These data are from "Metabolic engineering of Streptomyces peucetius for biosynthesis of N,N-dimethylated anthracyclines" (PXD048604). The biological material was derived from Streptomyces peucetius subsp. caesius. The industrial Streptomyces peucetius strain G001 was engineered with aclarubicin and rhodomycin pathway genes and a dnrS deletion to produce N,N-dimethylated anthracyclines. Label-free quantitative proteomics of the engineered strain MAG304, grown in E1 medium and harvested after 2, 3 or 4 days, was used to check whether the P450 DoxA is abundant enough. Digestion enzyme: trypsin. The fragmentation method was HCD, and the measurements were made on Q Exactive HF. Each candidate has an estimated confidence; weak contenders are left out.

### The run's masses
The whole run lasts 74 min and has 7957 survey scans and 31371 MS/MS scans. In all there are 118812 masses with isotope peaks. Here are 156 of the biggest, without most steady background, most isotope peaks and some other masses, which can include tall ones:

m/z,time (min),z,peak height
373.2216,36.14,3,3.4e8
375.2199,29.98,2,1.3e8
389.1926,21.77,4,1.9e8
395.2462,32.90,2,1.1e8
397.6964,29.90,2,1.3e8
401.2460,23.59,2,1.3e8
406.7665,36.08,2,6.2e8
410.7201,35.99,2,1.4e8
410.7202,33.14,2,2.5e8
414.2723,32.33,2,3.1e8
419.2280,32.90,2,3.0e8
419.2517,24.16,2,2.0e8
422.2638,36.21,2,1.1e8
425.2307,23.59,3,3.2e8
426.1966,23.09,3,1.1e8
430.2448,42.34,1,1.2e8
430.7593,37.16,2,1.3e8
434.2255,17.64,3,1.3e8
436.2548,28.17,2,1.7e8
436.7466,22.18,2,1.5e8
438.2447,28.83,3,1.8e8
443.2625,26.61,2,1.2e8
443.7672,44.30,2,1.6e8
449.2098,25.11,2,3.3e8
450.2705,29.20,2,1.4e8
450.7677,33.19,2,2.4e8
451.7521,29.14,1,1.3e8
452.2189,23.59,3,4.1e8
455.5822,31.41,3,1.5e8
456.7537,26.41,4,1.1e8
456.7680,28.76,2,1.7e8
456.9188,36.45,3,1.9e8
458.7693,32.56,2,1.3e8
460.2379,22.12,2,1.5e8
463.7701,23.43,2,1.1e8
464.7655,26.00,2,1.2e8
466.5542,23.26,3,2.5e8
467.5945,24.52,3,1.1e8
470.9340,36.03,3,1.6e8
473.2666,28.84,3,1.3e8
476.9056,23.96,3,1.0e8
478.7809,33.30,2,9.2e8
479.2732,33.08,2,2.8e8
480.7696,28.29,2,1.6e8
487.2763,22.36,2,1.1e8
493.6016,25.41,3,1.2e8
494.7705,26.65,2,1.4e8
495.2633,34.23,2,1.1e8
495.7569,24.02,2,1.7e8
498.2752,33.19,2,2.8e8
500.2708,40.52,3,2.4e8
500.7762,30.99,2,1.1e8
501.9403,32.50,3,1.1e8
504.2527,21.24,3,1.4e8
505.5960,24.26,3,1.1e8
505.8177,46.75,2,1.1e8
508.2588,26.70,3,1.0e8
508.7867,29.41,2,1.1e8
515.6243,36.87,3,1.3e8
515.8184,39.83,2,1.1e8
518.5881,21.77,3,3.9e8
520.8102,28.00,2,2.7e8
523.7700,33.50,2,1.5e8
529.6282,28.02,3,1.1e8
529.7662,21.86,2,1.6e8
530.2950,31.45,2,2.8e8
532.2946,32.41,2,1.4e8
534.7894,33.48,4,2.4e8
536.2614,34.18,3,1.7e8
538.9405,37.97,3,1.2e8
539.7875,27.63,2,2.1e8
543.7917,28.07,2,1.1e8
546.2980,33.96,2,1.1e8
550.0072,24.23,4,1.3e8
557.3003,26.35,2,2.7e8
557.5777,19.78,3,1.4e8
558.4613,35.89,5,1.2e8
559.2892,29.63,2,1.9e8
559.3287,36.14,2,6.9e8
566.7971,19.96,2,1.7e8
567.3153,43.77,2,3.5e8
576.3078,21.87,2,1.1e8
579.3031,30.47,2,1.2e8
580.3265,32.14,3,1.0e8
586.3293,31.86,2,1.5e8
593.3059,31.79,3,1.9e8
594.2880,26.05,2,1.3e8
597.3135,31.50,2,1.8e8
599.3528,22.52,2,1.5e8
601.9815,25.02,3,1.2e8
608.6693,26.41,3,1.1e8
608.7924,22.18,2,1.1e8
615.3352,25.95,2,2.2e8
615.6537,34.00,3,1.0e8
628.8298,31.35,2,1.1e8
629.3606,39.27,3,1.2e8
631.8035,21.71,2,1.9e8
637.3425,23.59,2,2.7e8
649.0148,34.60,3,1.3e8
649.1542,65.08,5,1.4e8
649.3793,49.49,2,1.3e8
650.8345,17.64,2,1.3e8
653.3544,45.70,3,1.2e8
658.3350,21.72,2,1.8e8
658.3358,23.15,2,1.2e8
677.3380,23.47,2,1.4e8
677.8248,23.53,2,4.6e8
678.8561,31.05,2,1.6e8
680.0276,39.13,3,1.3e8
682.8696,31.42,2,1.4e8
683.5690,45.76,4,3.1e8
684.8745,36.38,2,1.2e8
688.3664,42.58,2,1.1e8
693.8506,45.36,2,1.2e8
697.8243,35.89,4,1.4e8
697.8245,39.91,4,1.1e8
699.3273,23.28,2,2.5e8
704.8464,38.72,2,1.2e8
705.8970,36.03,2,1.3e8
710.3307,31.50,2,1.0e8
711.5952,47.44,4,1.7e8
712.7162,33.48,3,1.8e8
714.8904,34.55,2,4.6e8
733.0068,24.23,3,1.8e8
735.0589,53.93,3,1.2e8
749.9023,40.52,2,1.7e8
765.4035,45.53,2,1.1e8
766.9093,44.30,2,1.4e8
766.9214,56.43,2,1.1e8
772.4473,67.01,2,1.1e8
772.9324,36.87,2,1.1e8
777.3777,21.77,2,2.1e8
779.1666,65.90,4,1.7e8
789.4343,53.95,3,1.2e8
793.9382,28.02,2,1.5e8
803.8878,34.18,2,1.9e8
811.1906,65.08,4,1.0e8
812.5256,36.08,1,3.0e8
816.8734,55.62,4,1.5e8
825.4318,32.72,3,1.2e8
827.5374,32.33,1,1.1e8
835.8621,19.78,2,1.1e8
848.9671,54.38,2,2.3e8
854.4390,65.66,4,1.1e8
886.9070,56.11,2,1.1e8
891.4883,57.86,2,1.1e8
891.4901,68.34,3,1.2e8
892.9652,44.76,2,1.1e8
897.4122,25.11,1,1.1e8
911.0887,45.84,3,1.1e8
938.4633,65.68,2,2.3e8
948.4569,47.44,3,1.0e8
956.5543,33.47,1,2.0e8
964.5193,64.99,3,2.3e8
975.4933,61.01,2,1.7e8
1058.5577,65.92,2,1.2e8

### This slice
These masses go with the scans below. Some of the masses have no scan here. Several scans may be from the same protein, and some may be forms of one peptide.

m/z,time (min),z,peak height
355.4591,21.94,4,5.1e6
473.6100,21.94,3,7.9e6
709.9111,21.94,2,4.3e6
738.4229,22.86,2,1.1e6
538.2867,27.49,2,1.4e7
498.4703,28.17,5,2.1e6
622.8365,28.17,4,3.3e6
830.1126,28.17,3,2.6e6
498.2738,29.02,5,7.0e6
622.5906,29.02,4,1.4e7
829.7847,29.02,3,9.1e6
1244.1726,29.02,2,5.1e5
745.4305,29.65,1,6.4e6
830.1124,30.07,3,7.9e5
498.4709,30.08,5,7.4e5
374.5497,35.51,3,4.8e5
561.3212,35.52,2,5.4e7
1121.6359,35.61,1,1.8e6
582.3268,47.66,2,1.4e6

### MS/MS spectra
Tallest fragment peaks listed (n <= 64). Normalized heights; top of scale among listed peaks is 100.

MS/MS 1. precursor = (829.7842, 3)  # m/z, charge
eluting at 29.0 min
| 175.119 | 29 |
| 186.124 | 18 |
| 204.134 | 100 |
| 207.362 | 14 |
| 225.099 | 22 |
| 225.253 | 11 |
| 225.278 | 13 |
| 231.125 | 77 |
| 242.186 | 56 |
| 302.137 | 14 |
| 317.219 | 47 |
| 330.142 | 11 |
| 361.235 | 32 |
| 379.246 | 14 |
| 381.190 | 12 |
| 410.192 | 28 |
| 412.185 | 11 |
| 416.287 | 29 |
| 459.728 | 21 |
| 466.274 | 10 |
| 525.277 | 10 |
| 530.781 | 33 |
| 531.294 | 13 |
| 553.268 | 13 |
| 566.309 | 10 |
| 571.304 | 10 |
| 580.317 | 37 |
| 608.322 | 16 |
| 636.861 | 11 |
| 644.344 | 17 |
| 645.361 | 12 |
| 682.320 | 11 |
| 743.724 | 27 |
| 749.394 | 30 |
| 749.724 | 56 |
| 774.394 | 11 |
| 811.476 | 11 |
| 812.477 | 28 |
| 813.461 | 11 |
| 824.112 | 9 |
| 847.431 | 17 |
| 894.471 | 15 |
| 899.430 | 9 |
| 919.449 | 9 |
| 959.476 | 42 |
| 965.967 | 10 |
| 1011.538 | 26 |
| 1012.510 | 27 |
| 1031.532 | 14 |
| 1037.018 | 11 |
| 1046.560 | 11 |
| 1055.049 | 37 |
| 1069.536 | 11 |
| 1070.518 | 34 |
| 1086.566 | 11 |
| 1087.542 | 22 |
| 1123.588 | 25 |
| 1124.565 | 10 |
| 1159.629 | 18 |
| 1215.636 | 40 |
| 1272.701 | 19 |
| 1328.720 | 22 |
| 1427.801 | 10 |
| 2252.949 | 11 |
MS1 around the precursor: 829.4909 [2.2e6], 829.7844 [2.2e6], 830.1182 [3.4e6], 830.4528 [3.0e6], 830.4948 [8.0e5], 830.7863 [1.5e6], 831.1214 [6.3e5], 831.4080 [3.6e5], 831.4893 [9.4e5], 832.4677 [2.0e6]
Candidates:
1. LKHSGASLHEVIKQGQENDVIGK: 0.99
From: Integration host factor (OGH68_06040, A0ABY6I266)
Matched peaks: y2-18 (186.124), y2 (204.134), internal HS (225.099), b2 (242.186), y3 (317.219), b3-18 (361.235), b3 (379.246), y4 (416.287), b4 (466.274), b10^2 (530.781), b11-18^2 (571.304), b11^2 (580.317), y11^2 (608.322), b12^2 (636.861), y6 (645.361), y21^3 (749.394), y21^3 M+1 (749.724), y7 (774.394), parent-17^3 (824.112), y9 (959.476), y19^2 (1011.538), y20^2 (1055.049), y10-18 (1069.536), y10-17 (1070.518), y10 (1087.542), y21^2 (1123.588), b11 (1159.629), y11 (1215.636), b12 (1272.701), y12 (1328.720), y13 (1427.801)

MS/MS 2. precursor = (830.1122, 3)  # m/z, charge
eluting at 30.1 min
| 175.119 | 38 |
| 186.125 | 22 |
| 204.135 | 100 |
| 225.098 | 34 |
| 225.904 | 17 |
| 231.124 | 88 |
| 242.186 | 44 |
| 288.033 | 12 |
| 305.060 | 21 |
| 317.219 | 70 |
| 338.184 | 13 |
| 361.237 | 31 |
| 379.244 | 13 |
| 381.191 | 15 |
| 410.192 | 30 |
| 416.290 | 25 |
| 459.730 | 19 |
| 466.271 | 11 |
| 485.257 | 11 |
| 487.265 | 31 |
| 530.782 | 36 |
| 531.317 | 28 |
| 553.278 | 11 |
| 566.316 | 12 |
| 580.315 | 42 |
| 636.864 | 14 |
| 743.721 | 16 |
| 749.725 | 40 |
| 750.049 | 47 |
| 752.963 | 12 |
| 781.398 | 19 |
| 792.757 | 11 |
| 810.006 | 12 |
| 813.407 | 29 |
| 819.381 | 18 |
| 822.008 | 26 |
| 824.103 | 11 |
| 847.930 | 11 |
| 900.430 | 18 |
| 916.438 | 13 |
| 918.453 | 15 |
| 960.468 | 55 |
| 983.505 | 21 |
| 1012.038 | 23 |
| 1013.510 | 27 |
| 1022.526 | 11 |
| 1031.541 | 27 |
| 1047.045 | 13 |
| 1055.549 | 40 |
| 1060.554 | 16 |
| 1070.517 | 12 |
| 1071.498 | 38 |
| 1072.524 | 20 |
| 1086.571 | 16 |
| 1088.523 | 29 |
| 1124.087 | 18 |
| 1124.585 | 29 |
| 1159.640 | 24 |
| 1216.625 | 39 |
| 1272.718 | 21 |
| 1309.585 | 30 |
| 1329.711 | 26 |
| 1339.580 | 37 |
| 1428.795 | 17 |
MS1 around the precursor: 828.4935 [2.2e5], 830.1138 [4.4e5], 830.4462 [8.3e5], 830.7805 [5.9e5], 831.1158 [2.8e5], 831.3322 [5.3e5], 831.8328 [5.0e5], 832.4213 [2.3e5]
Against scan 1, the neutral mass is about 0.98 Da heavier. Recurring here: that scan's b10^2, b11, b11^2, b12, b12^2, y2, y3 and y4. Shifted by that mass: scan 1's y9 to 960.468, y10 to 1088.523, y11 to 1216.625, y12 to 1329.711, y13 to 1428.795.
Candidates:
1. LKHSGASLHEVIKQGQEN(deam)DVIGK: 0.90
2. LKHSGASLHEVIKQGQ(deam)ENDVIGK: 0.05
From: Integration host factor (OGH68_06040, A0ABY6I266)
Matched peaks for the first candidate: y2-18 (186.125), y2 (204.135), internal HS (225.098), b2 (242.186), y3 (317.219), internal SLH (338.184), b3-18 (361.237), b3 (379.244), y4 (416.290), b4 (466.271), b10^2 (530.782), y5 (531.317), b11^2 (580.315), b12^2 (636.864), y21^3 (749.725), parent-18^3 (824.103), y15^2 (847.930), y9 (960.468), y18^2 (983.505), y19^2 (1012.038), y20-17^2 (1047.045), y20^2 (1055.549), b10 (1060.554), y10-18 (1070.517), y10-17 (1071.498), b20^2 (1086.571), y10 (1088.523), y21^2 (1124.087), y21^2 M+1 (1124.585), b11 (1159.640), y11 (1216.625), b12 (1272.718), y12 (1329.711), y13 (1428.795)

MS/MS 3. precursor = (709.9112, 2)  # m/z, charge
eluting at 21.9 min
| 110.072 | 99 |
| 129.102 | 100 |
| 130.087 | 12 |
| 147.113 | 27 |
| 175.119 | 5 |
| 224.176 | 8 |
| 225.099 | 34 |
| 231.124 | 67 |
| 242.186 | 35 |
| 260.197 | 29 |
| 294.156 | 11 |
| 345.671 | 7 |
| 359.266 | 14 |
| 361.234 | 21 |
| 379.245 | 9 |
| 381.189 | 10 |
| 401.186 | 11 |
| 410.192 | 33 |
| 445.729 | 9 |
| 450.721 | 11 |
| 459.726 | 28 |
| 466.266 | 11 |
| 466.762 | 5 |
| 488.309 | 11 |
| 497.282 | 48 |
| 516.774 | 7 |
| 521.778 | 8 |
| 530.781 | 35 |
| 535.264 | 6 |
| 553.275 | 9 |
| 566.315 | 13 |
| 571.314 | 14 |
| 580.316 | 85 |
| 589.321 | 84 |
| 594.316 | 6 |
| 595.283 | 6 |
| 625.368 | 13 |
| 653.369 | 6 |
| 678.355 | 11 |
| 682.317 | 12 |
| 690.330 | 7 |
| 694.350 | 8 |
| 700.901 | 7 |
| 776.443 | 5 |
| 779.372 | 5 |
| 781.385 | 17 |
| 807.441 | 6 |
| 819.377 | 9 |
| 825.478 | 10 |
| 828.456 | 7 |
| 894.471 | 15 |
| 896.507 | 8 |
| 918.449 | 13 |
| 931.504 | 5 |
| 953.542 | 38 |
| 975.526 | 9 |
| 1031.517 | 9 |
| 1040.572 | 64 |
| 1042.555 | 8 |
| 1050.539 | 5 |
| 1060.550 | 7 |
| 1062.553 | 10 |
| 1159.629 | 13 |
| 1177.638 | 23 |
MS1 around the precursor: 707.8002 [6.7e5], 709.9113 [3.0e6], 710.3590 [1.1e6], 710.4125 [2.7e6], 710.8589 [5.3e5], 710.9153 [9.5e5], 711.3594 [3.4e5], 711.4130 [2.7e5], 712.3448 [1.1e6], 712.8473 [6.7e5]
Against scan 1, this peptide measures about 1068.52 Da lighter. Recurring here: that scan's b2, b3, b10^2, b11 and b11^2. Moved by the same mass, divided by the ion's charge: that scan's y11 to 147.113 (y1 here), y12 to 260.197 (y2 here), y21^2 to 589.321 (y11^2 here).
Candidates:
1. LKHSGASLHEVIK: 0.99
From: Integration host factor (OGH68_06040, A0ABY6I266)
Matched peaks: immonium H (110.072), y1-18 (129.102), y1-17 (130.087), y1 (147.113), b2-18 (224.176), internal HS (225.099), b2 (242.186), y2 (260.197), y3 (359.266), b3-18 (361.234), b3 (379.245), y4 (488.309), b10-18^2 (521.778), b10^2 (530.781), b11-18^2 (571.314), b11^2 (580.316), y11^2 (589.321), y5 (625.368), y12^2 (653.369), parent-18^2 (700.901), b8-18 (776.443), y7 (825.478), b9 (931.504), y9 (953.542), y10 (1040.572), b10-18 (1042.555), b10 (1060.550), b11 (1159.629), y11 (1177.638)

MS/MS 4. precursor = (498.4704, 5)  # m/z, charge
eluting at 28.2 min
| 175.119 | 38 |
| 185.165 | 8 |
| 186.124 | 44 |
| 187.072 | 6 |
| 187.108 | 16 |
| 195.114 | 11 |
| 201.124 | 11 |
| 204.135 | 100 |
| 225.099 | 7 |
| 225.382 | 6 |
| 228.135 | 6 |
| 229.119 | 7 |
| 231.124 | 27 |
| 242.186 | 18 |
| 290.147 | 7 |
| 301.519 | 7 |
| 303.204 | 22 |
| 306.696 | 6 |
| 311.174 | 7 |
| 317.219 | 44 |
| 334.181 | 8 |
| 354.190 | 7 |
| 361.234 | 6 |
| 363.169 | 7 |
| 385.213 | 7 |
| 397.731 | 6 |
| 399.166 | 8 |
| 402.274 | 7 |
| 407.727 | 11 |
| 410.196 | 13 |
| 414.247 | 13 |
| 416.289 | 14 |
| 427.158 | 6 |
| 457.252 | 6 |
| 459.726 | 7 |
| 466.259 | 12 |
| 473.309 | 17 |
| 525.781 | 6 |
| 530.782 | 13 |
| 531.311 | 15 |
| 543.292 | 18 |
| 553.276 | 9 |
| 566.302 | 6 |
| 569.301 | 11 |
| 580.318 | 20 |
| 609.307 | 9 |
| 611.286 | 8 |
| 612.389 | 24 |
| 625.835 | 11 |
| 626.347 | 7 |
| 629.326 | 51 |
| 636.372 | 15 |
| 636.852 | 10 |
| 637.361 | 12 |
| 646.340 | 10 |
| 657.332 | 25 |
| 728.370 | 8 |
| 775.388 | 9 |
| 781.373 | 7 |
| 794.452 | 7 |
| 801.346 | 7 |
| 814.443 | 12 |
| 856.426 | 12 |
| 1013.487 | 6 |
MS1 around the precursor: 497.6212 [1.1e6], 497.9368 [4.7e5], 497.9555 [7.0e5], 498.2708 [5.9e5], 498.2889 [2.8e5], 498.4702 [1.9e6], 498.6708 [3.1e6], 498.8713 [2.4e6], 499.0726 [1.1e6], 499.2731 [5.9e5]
Same neutral mass as scan 2, in a different charge state, but 2 min earlier. Shared peaks include that scan's b2, b10^2, b11^2, b12^2, y2, y3, y4 and y5.
Candidates:
1. LKHSGASLHEVIKQGQEN(deam)DVIGK: 0.98
From: Integration host factor (OGH68_06040, A0ABY6I266)
Matched peaks: y2-18 (186.124), y2-17 (187.108), internal SL (201.124), y2 (204.135), internal HS (225.099), internal EV (229.119), b2 (242.186), b9^3 (311.174), y3 (317.219), b10^3 (354.190), b3-18 (361.234), b8^2 (397.731), y4 (416.289), b9-18^2 (457.252), b9^2 (466.259), b10^2 (530.782), y5 (531.311), b11^2 (580.318), y6-17 (629.326), b12^2 (636.852), y6 (646.340), y7 (775.388), b8 (794.452)

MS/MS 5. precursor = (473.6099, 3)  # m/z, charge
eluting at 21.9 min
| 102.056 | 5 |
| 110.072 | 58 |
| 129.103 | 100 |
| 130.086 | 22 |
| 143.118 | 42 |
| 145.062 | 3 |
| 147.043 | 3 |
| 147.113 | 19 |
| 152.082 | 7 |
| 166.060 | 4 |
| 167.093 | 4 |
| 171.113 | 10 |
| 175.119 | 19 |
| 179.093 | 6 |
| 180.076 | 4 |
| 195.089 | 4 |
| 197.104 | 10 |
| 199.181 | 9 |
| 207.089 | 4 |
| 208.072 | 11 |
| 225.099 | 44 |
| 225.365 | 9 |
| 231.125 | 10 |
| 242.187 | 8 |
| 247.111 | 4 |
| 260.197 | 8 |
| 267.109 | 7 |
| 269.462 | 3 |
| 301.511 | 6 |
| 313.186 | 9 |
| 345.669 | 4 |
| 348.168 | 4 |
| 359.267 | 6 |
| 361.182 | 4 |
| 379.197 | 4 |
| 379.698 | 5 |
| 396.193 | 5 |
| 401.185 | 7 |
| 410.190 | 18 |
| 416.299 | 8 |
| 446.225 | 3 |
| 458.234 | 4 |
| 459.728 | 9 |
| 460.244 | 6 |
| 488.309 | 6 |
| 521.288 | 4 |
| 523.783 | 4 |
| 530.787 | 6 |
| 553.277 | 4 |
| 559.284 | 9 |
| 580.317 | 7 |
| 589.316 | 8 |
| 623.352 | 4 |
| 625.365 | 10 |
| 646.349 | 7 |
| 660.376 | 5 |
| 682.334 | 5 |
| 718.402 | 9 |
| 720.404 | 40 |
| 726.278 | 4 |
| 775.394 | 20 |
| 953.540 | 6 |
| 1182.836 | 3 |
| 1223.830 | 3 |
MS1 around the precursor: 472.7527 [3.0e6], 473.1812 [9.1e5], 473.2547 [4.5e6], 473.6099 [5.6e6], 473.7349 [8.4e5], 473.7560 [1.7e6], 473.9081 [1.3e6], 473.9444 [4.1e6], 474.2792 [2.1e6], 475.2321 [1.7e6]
Same neutral mass as scan 3, at another charge and at about the same time. Recurring here: that scan's b11^2, y1, y2, y3, y4, y5, y9 and y11^2.
Candidates:
1. LKHSGASLHEVIK: 0.99
From: Integration host factor (OGH68_06040, A0ABY6I266)
Matched peaks: immonium E (102.056), immonium H (110.072), y1-18 (129.103), y1-17 (130.086), y1 (147.113), b2 (242.187), y2 (260.197), y5^2 (313.186), y3 (359.267), y4 (488.309), b10^2 (530.787), b11^2 (580.317), y11^2 (589.316), y5 (625.365), y9 (953.540)

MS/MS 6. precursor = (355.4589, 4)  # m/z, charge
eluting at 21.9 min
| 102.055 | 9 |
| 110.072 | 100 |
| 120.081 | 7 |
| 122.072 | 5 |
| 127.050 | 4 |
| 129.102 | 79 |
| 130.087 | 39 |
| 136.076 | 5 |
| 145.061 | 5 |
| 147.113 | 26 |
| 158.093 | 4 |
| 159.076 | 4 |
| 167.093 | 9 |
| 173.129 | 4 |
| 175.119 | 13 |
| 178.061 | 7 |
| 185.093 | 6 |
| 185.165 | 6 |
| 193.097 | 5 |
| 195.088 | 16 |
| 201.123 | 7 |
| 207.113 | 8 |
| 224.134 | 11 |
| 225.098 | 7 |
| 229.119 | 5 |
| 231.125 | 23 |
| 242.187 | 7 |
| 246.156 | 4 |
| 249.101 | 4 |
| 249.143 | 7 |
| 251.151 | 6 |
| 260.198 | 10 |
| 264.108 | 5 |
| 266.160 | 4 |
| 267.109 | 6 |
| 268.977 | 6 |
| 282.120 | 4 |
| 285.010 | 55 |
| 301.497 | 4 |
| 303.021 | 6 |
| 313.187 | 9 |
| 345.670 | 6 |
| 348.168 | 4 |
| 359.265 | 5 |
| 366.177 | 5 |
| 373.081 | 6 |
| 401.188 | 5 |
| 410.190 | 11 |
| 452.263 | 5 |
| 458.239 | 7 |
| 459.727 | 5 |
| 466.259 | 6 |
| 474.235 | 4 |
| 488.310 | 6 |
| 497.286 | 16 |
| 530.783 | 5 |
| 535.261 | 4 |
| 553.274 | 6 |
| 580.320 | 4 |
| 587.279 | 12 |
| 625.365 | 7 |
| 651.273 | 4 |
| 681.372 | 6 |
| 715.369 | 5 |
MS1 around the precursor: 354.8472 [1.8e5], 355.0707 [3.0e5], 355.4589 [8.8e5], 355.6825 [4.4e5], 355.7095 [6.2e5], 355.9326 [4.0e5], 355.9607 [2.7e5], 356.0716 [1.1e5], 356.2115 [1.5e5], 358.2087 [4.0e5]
Same neutral mass as scan 3, at another charge and at about the same time. The peaks in common include that scan's b2, b10^2, b11^2, y1, y2, y3, y4 and y5.
Candidates:
1. LKHSGASLHEVIK: 0.99
From: Integration host factor (OGH68_06040, A0ABY6I266)
Matched peaks: immonium E (102.055), immonium H (110.072), y1-18 (129.102), y1-17 (130.087), y1 (147.113), b2 (242.187), y2 (260.198), internal HSG-18 (264.108), internal HSG (282.120), y5^2 (313.187), internal HEV-18 (348.168), y3 (359.265), internal HEV (366.177), b9^2 (466.259), y4 (488.310), b10^2 (530.783), b11^2 (580.320), y5 (625.365), b7 (681.372)

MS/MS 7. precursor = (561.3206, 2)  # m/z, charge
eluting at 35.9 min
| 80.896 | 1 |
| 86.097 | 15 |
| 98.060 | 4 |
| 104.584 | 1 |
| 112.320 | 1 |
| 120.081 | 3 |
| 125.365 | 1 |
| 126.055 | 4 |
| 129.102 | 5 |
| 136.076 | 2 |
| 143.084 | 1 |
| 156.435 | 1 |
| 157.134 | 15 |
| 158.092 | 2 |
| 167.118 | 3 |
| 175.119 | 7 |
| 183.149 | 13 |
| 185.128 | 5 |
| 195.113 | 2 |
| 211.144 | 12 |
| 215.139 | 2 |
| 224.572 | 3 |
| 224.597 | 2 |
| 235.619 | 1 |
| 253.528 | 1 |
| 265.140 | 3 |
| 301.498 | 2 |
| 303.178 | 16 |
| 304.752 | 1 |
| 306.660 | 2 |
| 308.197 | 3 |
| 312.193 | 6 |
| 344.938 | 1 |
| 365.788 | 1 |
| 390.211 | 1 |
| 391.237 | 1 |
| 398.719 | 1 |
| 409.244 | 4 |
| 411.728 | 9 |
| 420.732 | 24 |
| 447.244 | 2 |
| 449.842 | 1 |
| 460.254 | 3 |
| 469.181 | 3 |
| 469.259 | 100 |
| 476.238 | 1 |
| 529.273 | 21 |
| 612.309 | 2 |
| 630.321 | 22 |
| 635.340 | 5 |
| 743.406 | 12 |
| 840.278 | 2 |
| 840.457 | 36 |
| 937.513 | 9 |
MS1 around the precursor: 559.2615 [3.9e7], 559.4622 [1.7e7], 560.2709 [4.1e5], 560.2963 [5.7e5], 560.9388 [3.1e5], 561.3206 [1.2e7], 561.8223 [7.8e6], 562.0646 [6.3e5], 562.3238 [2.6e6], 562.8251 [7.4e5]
Candidates:
1. ALPPLTPEQR: 0.99
From: Integration host factor (OGH68_06040, A0ABY6I266)
Matched peaks: immonium L/I (86.097), a2 (157.134), y1-17 (158.092), b2-18 (167.118), y1 (175.119), internal LP-28 (183.149), b2 (185.128), internal PP (195.113), internal LP (211.144), internal LT (215.139), y2 (303.178), y5-18^2 (306.660), internal LPP (308.197), internal PLT (312.193), internal PPLT (409.244), y7-18^2 (411.728), y7^2 (420.732), y8-18^2 (460.254), y8^2 (469.259), y4 (529.273), y5-18 (612.309), y5 (630.321), internal PPLTPE (635.340), y6 (743.406), y7 (840.457), y8 (937.513)

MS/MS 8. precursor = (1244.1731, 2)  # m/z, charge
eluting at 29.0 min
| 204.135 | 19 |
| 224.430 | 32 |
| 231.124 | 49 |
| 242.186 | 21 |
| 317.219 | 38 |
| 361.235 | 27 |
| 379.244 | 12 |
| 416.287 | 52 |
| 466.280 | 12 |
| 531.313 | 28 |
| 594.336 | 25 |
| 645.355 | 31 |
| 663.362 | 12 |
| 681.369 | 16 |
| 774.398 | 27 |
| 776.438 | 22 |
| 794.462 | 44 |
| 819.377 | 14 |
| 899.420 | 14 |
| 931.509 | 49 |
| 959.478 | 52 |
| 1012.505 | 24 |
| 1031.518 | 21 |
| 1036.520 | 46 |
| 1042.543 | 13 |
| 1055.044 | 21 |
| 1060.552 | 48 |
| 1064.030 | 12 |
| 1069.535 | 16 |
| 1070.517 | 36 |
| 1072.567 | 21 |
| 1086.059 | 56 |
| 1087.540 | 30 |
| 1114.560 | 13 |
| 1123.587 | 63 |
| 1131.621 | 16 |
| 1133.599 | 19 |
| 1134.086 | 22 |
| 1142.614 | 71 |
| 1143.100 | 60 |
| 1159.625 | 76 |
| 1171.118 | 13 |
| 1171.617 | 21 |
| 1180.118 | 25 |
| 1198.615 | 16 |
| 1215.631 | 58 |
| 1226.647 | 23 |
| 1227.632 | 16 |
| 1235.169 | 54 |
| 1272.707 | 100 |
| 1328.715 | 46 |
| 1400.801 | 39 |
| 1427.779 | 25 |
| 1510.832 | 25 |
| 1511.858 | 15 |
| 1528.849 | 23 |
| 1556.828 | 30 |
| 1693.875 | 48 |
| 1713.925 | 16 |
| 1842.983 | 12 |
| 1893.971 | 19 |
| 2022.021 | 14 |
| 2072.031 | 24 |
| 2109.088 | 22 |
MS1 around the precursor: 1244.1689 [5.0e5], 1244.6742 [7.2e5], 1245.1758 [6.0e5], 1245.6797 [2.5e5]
Same neutral mass as scan 1, at another charge and at about the same time. The peaks in common include scan 1's y7, y9, y10, y11, y12, y13, y20^2 and y21^2.
Candidates:
1. LKHSGASLHEVIKQGQENDVIGK: 0.99
From: Integration host factor (OGH68_06040, A0ABY6I266)
Matched peaks: y2 (204.135), b2 (242.186), y3 (317.219), b3-18 (361.235), b3 (379.244), y4 (416.287), b4 (466.280), y5 (531.313), b6 (594.336), y6 (645.355), b7-18 (663.362), b7 (681.369), y7 (774.398), b8-18 (776.438), b8 (794.462), b9 (931.509), y9 (959.478), b19^2 (1036.520), b10-18 (1042.543), y20^2 (1055.044), b10 (1060.552), y10-18 (1069.535), y10-17 (1070.517), b20^2 (1086.059), y10 (1087.540), y21-18^2 (1114.560), y21^2 (1123.587), a11 (1131.621), b21-18^2 (1133.599), b21-17^2 (1134.086), b21^2 (1142.614), b11 (1159.625), b22^2 (1171.118), b22^2 M+1 (1171.617), y11-17 (1198.615), y11 (1215.631), parent-18^2 (1235.169), b12 (1272.707), y12 (1328.715), b13 (1400.801), y13 (1427.779), b14-18 (1510.832), b14 (1528.849), y14 (1556.828), y15 (1693.875), b16 (1713.925), b17 (1842.983), y17 (1893.971), b19 (2072.031), y20 (2109.088)

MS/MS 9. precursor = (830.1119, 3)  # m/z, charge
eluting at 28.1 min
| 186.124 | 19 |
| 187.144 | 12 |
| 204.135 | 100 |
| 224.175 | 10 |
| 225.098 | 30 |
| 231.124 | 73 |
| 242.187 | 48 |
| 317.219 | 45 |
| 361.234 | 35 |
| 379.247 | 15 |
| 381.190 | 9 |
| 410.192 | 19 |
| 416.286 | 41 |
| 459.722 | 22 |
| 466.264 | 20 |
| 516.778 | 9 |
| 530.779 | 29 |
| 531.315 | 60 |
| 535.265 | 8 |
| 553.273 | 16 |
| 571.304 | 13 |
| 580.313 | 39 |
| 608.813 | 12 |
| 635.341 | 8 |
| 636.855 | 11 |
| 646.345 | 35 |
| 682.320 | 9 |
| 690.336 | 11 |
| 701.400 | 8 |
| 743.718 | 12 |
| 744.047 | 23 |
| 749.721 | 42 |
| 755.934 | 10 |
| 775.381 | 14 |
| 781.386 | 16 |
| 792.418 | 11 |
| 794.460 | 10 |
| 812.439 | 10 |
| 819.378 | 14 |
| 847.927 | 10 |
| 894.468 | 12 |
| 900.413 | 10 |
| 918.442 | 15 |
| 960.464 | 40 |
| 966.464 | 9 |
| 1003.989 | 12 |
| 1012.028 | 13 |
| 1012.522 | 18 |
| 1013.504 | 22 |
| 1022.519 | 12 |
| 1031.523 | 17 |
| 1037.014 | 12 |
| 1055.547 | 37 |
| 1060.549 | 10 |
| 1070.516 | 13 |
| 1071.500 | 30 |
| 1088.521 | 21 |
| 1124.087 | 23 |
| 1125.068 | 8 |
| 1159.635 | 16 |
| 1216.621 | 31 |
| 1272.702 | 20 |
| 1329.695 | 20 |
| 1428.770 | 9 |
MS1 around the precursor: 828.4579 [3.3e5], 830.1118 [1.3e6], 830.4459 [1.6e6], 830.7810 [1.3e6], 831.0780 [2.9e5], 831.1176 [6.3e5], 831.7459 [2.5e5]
Same precursor as scan 2, but 2 min earlier. Shared peaks include scan 2's y11, y12, y13, y15^2, y19^2, y20^2, y21^2 and y21^3.
Candidates:
1. LKHSGASLHEVIKQGQEN(deam)DVIGK: 0.99
From: Integration host factor (OGH68_06040, A0ABY6I266)
Matched peaks: y2-18 (186.124), y2 (204.135), b2-18 (224.175), internal HS (225.098), b2 (242.187), y3 (317.219), b3-18 (361.234), b3 (379.247), y4 (416.286), b9^2 (466.264), b10^2 (530.779), y5 (531.315), b11-18^2 (571.304), b11^2 (580.313), y11^2 (608.813), b12^2 (636.855), y6 (646.345), y21^3 (749.721), b14-18^2 (755.934), y7 (775.381), y22^3 (792.418), b8 (794.460), y15^2 (847.927), y9 (960.464), y19^2 (1012.028), y19^2 M+1 (1012.522), b19^2 (1037.014), y20^2 (1055.547), b10 (1060.549), y10-18 (1070.516), y10-17 (1071.500), y10 (1088.521), y21^2 (1124.087), b11 (1159.635), y11 (1216.621), b12 (1272.702), y12 (1329.695), y13 (1428.770)

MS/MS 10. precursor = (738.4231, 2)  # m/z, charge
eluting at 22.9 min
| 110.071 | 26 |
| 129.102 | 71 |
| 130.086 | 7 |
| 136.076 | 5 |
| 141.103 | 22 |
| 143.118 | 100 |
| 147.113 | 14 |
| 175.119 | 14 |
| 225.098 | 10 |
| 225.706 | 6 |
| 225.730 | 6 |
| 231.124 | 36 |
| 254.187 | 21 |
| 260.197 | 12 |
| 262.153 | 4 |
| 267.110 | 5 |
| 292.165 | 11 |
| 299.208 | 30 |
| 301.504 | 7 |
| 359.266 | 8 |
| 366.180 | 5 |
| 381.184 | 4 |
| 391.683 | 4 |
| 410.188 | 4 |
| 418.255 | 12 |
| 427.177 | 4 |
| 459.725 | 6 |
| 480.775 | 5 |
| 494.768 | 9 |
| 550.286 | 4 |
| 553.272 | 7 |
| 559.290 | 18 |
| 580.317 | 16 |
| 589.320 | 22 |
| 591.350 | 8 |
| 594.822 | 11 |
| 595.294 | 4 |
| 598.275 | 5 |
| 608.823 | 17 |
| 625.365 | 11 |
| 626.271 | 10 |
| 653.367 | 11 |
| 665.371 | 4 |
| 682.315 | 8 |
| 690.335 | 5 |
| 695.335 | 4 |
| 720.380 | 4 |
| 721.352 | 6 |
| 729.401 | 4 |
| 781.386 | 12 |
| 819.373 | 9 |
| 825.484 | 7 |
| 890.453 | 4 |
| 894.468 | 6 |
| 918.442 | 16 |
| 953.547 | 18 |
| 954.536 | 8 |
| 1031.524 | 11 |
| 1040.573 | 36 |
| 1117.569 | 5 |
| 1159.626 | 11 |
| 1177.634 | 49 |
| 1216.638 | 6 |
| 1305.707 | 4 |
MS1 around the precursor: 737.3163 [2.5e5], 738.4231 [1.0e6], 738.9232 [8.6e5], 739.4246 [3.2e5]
Relative to scan 5, the neutral mass is about 57.02 Da heavier. The peaks in common include that scan's y1, y2, y3, y5, y9 and y11^2. Moved by the same mass, divided by the ion's charge: scan 5's b2 to 299.208, b10^2 to 559.290, b11^2 to 608.823.
Candidates:
1. (cam)-LKHSGASLHEVIK: 0.80
2. LK(cam)HSGASLHEVIK: 0.05
From: Integration host factor (OGH68_06040, A0ABY6I266)
Matched peaks for the first candidate: immonium H (110.071), y1-18 (129.102), y1-17 (130.086), a1 (143.118), y1 (147.113), internal HS (225.098), y2 (260.197), internal HE (267.110), b2 (299.208), y3 (359.266), internal HEV (366.180), b3-18 (418.255), b9^2 (494.768), b10-18^2 (550.286), b10^2 (559.290), b5 (580.317), y11^2 (589.320), b11^2 (608.823), y5 (625.365), y12^2 (653.367), b12^2 (665.371), b7-18 (720.380), b7-17 (721.352), y7 (825.484), y9 (953.547), y10 (1040.573), b10 (1117.569), y11-18 (1159.626), y11 (1177.634), b11 (1216.638), y12 (1305.707)

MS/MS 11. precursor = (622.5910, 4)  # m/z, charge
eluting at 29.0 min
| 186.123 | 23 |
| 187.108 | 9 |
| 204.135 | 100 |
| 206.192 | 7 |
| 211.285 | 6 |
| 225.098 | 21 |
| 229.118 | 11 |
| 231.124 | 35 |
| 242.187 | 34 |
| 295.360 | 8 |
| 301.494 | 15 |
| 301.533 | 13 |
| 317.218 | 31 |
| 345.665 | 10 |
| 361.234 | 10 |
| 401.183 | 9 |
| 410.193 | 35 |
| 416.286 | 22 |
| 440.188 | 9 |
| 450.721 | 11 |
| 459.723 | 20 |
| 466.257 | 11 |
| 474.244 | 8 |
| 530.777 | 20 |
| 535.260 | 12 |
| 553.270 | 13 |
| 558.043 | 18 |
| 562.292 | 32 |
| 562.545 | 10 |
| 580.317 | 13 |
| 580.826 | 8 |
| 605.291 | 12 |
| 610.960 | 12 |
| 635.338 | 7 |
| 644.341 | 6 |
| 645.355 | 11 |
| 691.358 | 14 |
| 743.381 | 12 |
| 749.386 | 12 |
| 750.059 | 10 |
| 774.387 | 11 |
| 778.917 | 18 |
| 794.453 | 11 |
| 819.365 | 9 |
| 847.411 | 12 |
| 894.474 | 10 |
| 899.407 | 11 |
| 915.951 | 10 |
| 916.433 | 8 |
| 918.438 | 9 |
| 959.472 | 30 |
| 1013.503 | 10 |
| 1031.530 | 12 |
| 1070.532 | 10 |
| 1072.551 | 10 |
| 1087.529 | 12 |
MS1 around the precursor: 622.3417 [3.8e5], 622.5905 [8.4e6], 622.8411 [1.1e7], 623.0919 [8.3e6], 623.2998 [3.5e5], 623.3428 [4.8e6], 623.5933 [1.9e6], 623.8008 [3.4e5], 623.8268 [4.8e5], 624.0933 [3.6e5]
The same neutral mass as scan 8, at another charge and at about the same time. Shared peaks include scan 8's b8, y2, y3, y4, y6, y7, y9 and y10.
Candidates:
1. LKHSGASLHEVIKQGQENDVIGK: 0.99
From: Integration host factor (OGH68_06040, A0ABY6I266)
Matched peaks: y2-18 (186.123), y2-17 (187.108), y2 (204.135), internal HS (225.098), internal EV (229.118), b2 (242.187), y3 (317.218), b3-18 (361.234), y4 (416.286), b9^2 (466.257), b10^2 (530.777), y10-18^2 (535.260), y21^4 (562.292), y21^4 M+1 (562.545), b11^2 (580.317), y6 (645.355), b19^3 (691.358), y21^3 (749.386), y7 (774.387), y14^2 (778.917), b8 (794.453), y9 (959.472), y10-17 (1070.532), y10 (1087.529)

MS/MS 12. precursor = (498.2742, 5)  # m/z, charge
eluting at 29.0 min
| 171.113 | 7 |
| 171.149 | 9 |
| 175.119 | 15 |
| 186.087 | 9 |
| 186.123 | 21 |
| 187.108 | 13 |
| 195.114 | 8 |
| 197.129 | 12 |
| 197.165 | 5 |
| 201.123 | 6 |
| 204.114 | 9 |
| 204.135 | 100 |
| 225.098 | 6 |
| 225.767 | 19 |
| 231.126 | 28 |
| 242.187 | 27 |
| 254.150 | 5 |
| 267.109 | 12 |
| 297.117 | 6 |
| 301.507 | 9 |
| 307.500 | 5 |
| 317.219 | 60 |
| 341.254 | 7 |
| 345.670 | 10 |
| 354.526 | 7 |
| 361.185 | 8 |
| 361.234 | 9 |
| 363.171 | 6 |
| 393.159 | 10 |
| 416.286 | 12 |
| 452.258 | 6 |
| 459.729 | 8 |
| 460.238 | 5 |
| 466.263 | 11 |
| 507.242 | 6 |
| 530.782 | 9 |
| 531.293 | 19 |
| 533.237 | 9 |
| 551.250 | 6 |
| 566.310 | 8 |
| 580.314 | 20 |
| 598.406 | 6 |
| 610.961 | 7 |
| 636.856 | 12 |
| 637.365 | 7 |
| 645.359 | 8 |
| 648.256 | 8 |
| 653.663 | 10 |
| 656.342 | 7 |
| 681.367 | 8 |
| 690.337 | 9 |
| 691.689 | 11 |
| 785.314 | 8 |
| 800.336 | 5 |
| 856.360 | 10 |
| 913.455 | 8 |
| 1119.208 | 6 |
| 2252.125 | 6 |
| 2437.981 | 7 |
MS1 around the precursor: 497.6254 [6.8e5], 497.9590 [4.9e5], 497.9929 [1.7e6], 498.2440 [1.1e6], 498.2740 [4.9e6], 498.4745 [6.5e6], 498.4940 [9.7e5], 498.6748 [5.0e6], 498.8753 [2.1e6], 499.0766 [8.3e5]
Same neutral mass as scan 11, at another charge and at about the same time. Shared peaks include scan 11's b2, b9^2, b10^2, b11^2, y2, y3, y4 and y6.
Candidates:
1. LKHSGASLHEVIKQGQENDVIGK: 0.90
From: Integration host factor (OGH68_06040, A0ABY6I266)
Matched peaks: internal IG (171.113), internal QG (186.087), y2-18 (186.123), y2-17 (187.108), internal SL (201.123), y2 (204.135), internal HS (225.098), b2 (242.187), internal HE (267.109), y3 (317.219), internal VIK (341.254), b3-18 (361.234), y4 (416.286), b9^2 (466.263), b10^2 (530.782), b11^2 (580.314), b12^2 (636.856), y6 (645.359), y12-17^2 (656.342), b7 (681.367)

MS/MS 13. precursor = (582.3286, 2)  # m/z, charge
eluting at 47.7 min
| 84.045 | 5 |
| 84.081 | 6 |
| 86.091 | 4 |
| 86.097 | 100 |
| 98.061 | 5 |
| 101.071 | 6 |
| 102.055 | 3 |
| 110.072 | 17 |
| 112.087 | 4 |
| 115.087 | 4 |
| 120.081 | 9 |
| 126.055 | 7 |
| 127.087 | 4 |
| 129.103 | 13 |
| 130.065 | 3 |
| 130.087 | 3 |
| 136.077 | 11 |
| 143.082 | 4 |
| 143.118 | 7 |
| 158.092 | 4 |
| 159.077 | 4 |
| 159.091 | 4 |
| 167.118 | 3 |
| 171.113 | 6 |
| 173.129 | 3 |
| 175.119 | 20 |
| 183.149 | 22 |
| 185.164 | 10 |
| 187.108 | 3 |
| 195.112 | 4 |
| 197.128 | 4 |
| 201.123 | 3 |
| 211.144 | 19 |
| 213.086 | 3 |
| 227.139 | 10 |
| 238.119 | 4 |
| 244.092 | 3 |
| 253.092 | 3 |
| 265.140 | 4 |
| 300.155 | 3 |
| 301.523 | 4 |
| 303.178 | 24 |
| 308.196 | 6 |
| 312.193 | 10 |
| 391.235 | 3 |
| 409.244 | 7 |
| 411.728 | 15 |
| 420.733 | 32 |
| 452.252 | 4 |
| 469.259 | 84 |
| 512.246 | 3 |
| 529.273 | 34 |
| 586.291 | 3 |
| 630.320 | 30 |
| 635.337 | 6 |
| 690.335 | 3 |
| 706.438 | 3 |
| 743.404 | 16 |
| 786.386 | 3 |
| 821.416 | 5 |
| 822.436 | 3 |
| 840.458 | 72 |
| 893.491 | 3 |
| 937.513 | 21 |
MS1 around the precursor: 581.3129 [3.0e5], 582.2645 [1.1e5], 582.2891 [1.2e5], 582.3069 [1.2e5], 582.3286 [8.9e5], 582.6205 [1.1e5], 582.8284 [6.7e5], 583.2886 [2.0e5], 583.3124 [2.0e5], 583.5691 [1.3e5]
Relative to scan 7, the neutral mass is about 42.02 Da heavier. Shared peaks include scan 7's y2, y4, y5, y6, y7, y7^2, y8 and y8^2. Shifted by that mass: scan 7's b2 to 227.139.
Candidates:
1. (ac)-ALPPLTPEQR: 0.99
From: Integration host factor (OGH68_06040, A0ABY6I266)
Matched peaks: immonium E-18 (84.045), immonium L/I (86.097), immonium Q (101.071), immonium E (102.055), immonium R-17 (112.087), y1-17 (158.092), internal PP-28 (167.118), y1 (175.119), internal LP-28 (183.149), internal PP (195.112), internal LP (211.144), b2 (227.139), y2 (303.178), internal LPP (308.196), internal PLT (312.193), internal PPLT (409.244), y7-18^2 (411.728), y7^2 (420.733), y8^2 (469.259), y4-17 (512.246), y4 (529.273), y5 (630.320), internal PPLTPE (635.337), y6 (743.404), y7 (840.458), y8 (937.513)

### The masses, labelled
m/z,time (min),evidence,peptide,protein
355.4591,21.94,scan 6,LKHSGASLHEVIK,Integration host factor (A0ABY6I266)
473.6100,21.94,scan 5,LKHSGASLHEVIK,Integration host factor (A0ABY6I266)
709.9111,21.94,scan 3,LKHSGASLHEVIK,Integration host factor (A0ABY6I266)
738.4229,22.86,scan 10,(cam)-LKHSGASLHEVIK (site uncertain),Integration host factor (A0ABY6I266)
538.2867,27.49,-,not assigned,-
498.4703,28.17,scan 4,LKHSGASLHEVIKQGQEN(deam)DVIGK,Integration host factor (A0ABY6I266)
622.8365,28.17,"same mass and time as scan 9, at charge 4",LKHSGASLHEVIKQGQEN(deam)DVIGK,Integration host factor (A0ABY6I266)
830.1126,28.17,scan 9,LKHSGASLHEVIKQGQEN(deam)DVIGK,Integration host factor (A0ABY6I266)
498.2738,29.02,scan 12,LKHSGASLHEVIKQGQENDVIGK,Integration host factor (A0ABY6I266)
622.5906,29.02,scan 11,LKHSGASLHEVIKQGQENDVIGK,Integration host factor (A0ABY6I266)
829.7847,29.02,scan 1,LKHSGASLHEVIKQGQENDVIGK,Integration host factor (A0ABY6I266)
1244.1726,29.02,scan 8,LKHSGASLHEVIKQGQENDVIGK,Integration host factor (A0ABY6I266)
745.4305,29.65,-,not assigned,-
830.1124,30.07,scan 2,LKHSGASLHEVIKQGQEN(deam)DVIGK (site uncertain),Integration host factor (A0ABY6I266)
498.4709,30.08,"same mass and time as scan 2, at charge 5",LKHSGASLHEVIKQGQEN(deam)DVIGK (site uncertain),Integration host factor (A0ABY6I266)
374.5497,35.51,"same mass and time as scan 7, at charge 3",ALPPLTPEQR,Integration host factor (A0ABY6I266)
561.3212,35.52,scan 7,ALPPLTPEQR,Integration host factor (A0ABY6I266)
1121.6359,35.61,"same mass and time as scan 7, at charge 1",ALPPLTPEQR,Integration host factor (A0ABY6I266)
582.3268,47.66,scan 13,(ac)-ALPPLTPEQR,Integration host factor (A0ABY6I266)

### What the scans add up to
- Scans 1, 2, 3, 4, 5, 6, 7, 8, 9, 10, 11, 12 and 13: 3 peptides of Integration host factor (OGH68_06040, A0ABY6I266). These scans cover residues 2-11 and 32-54 of its 107 residues.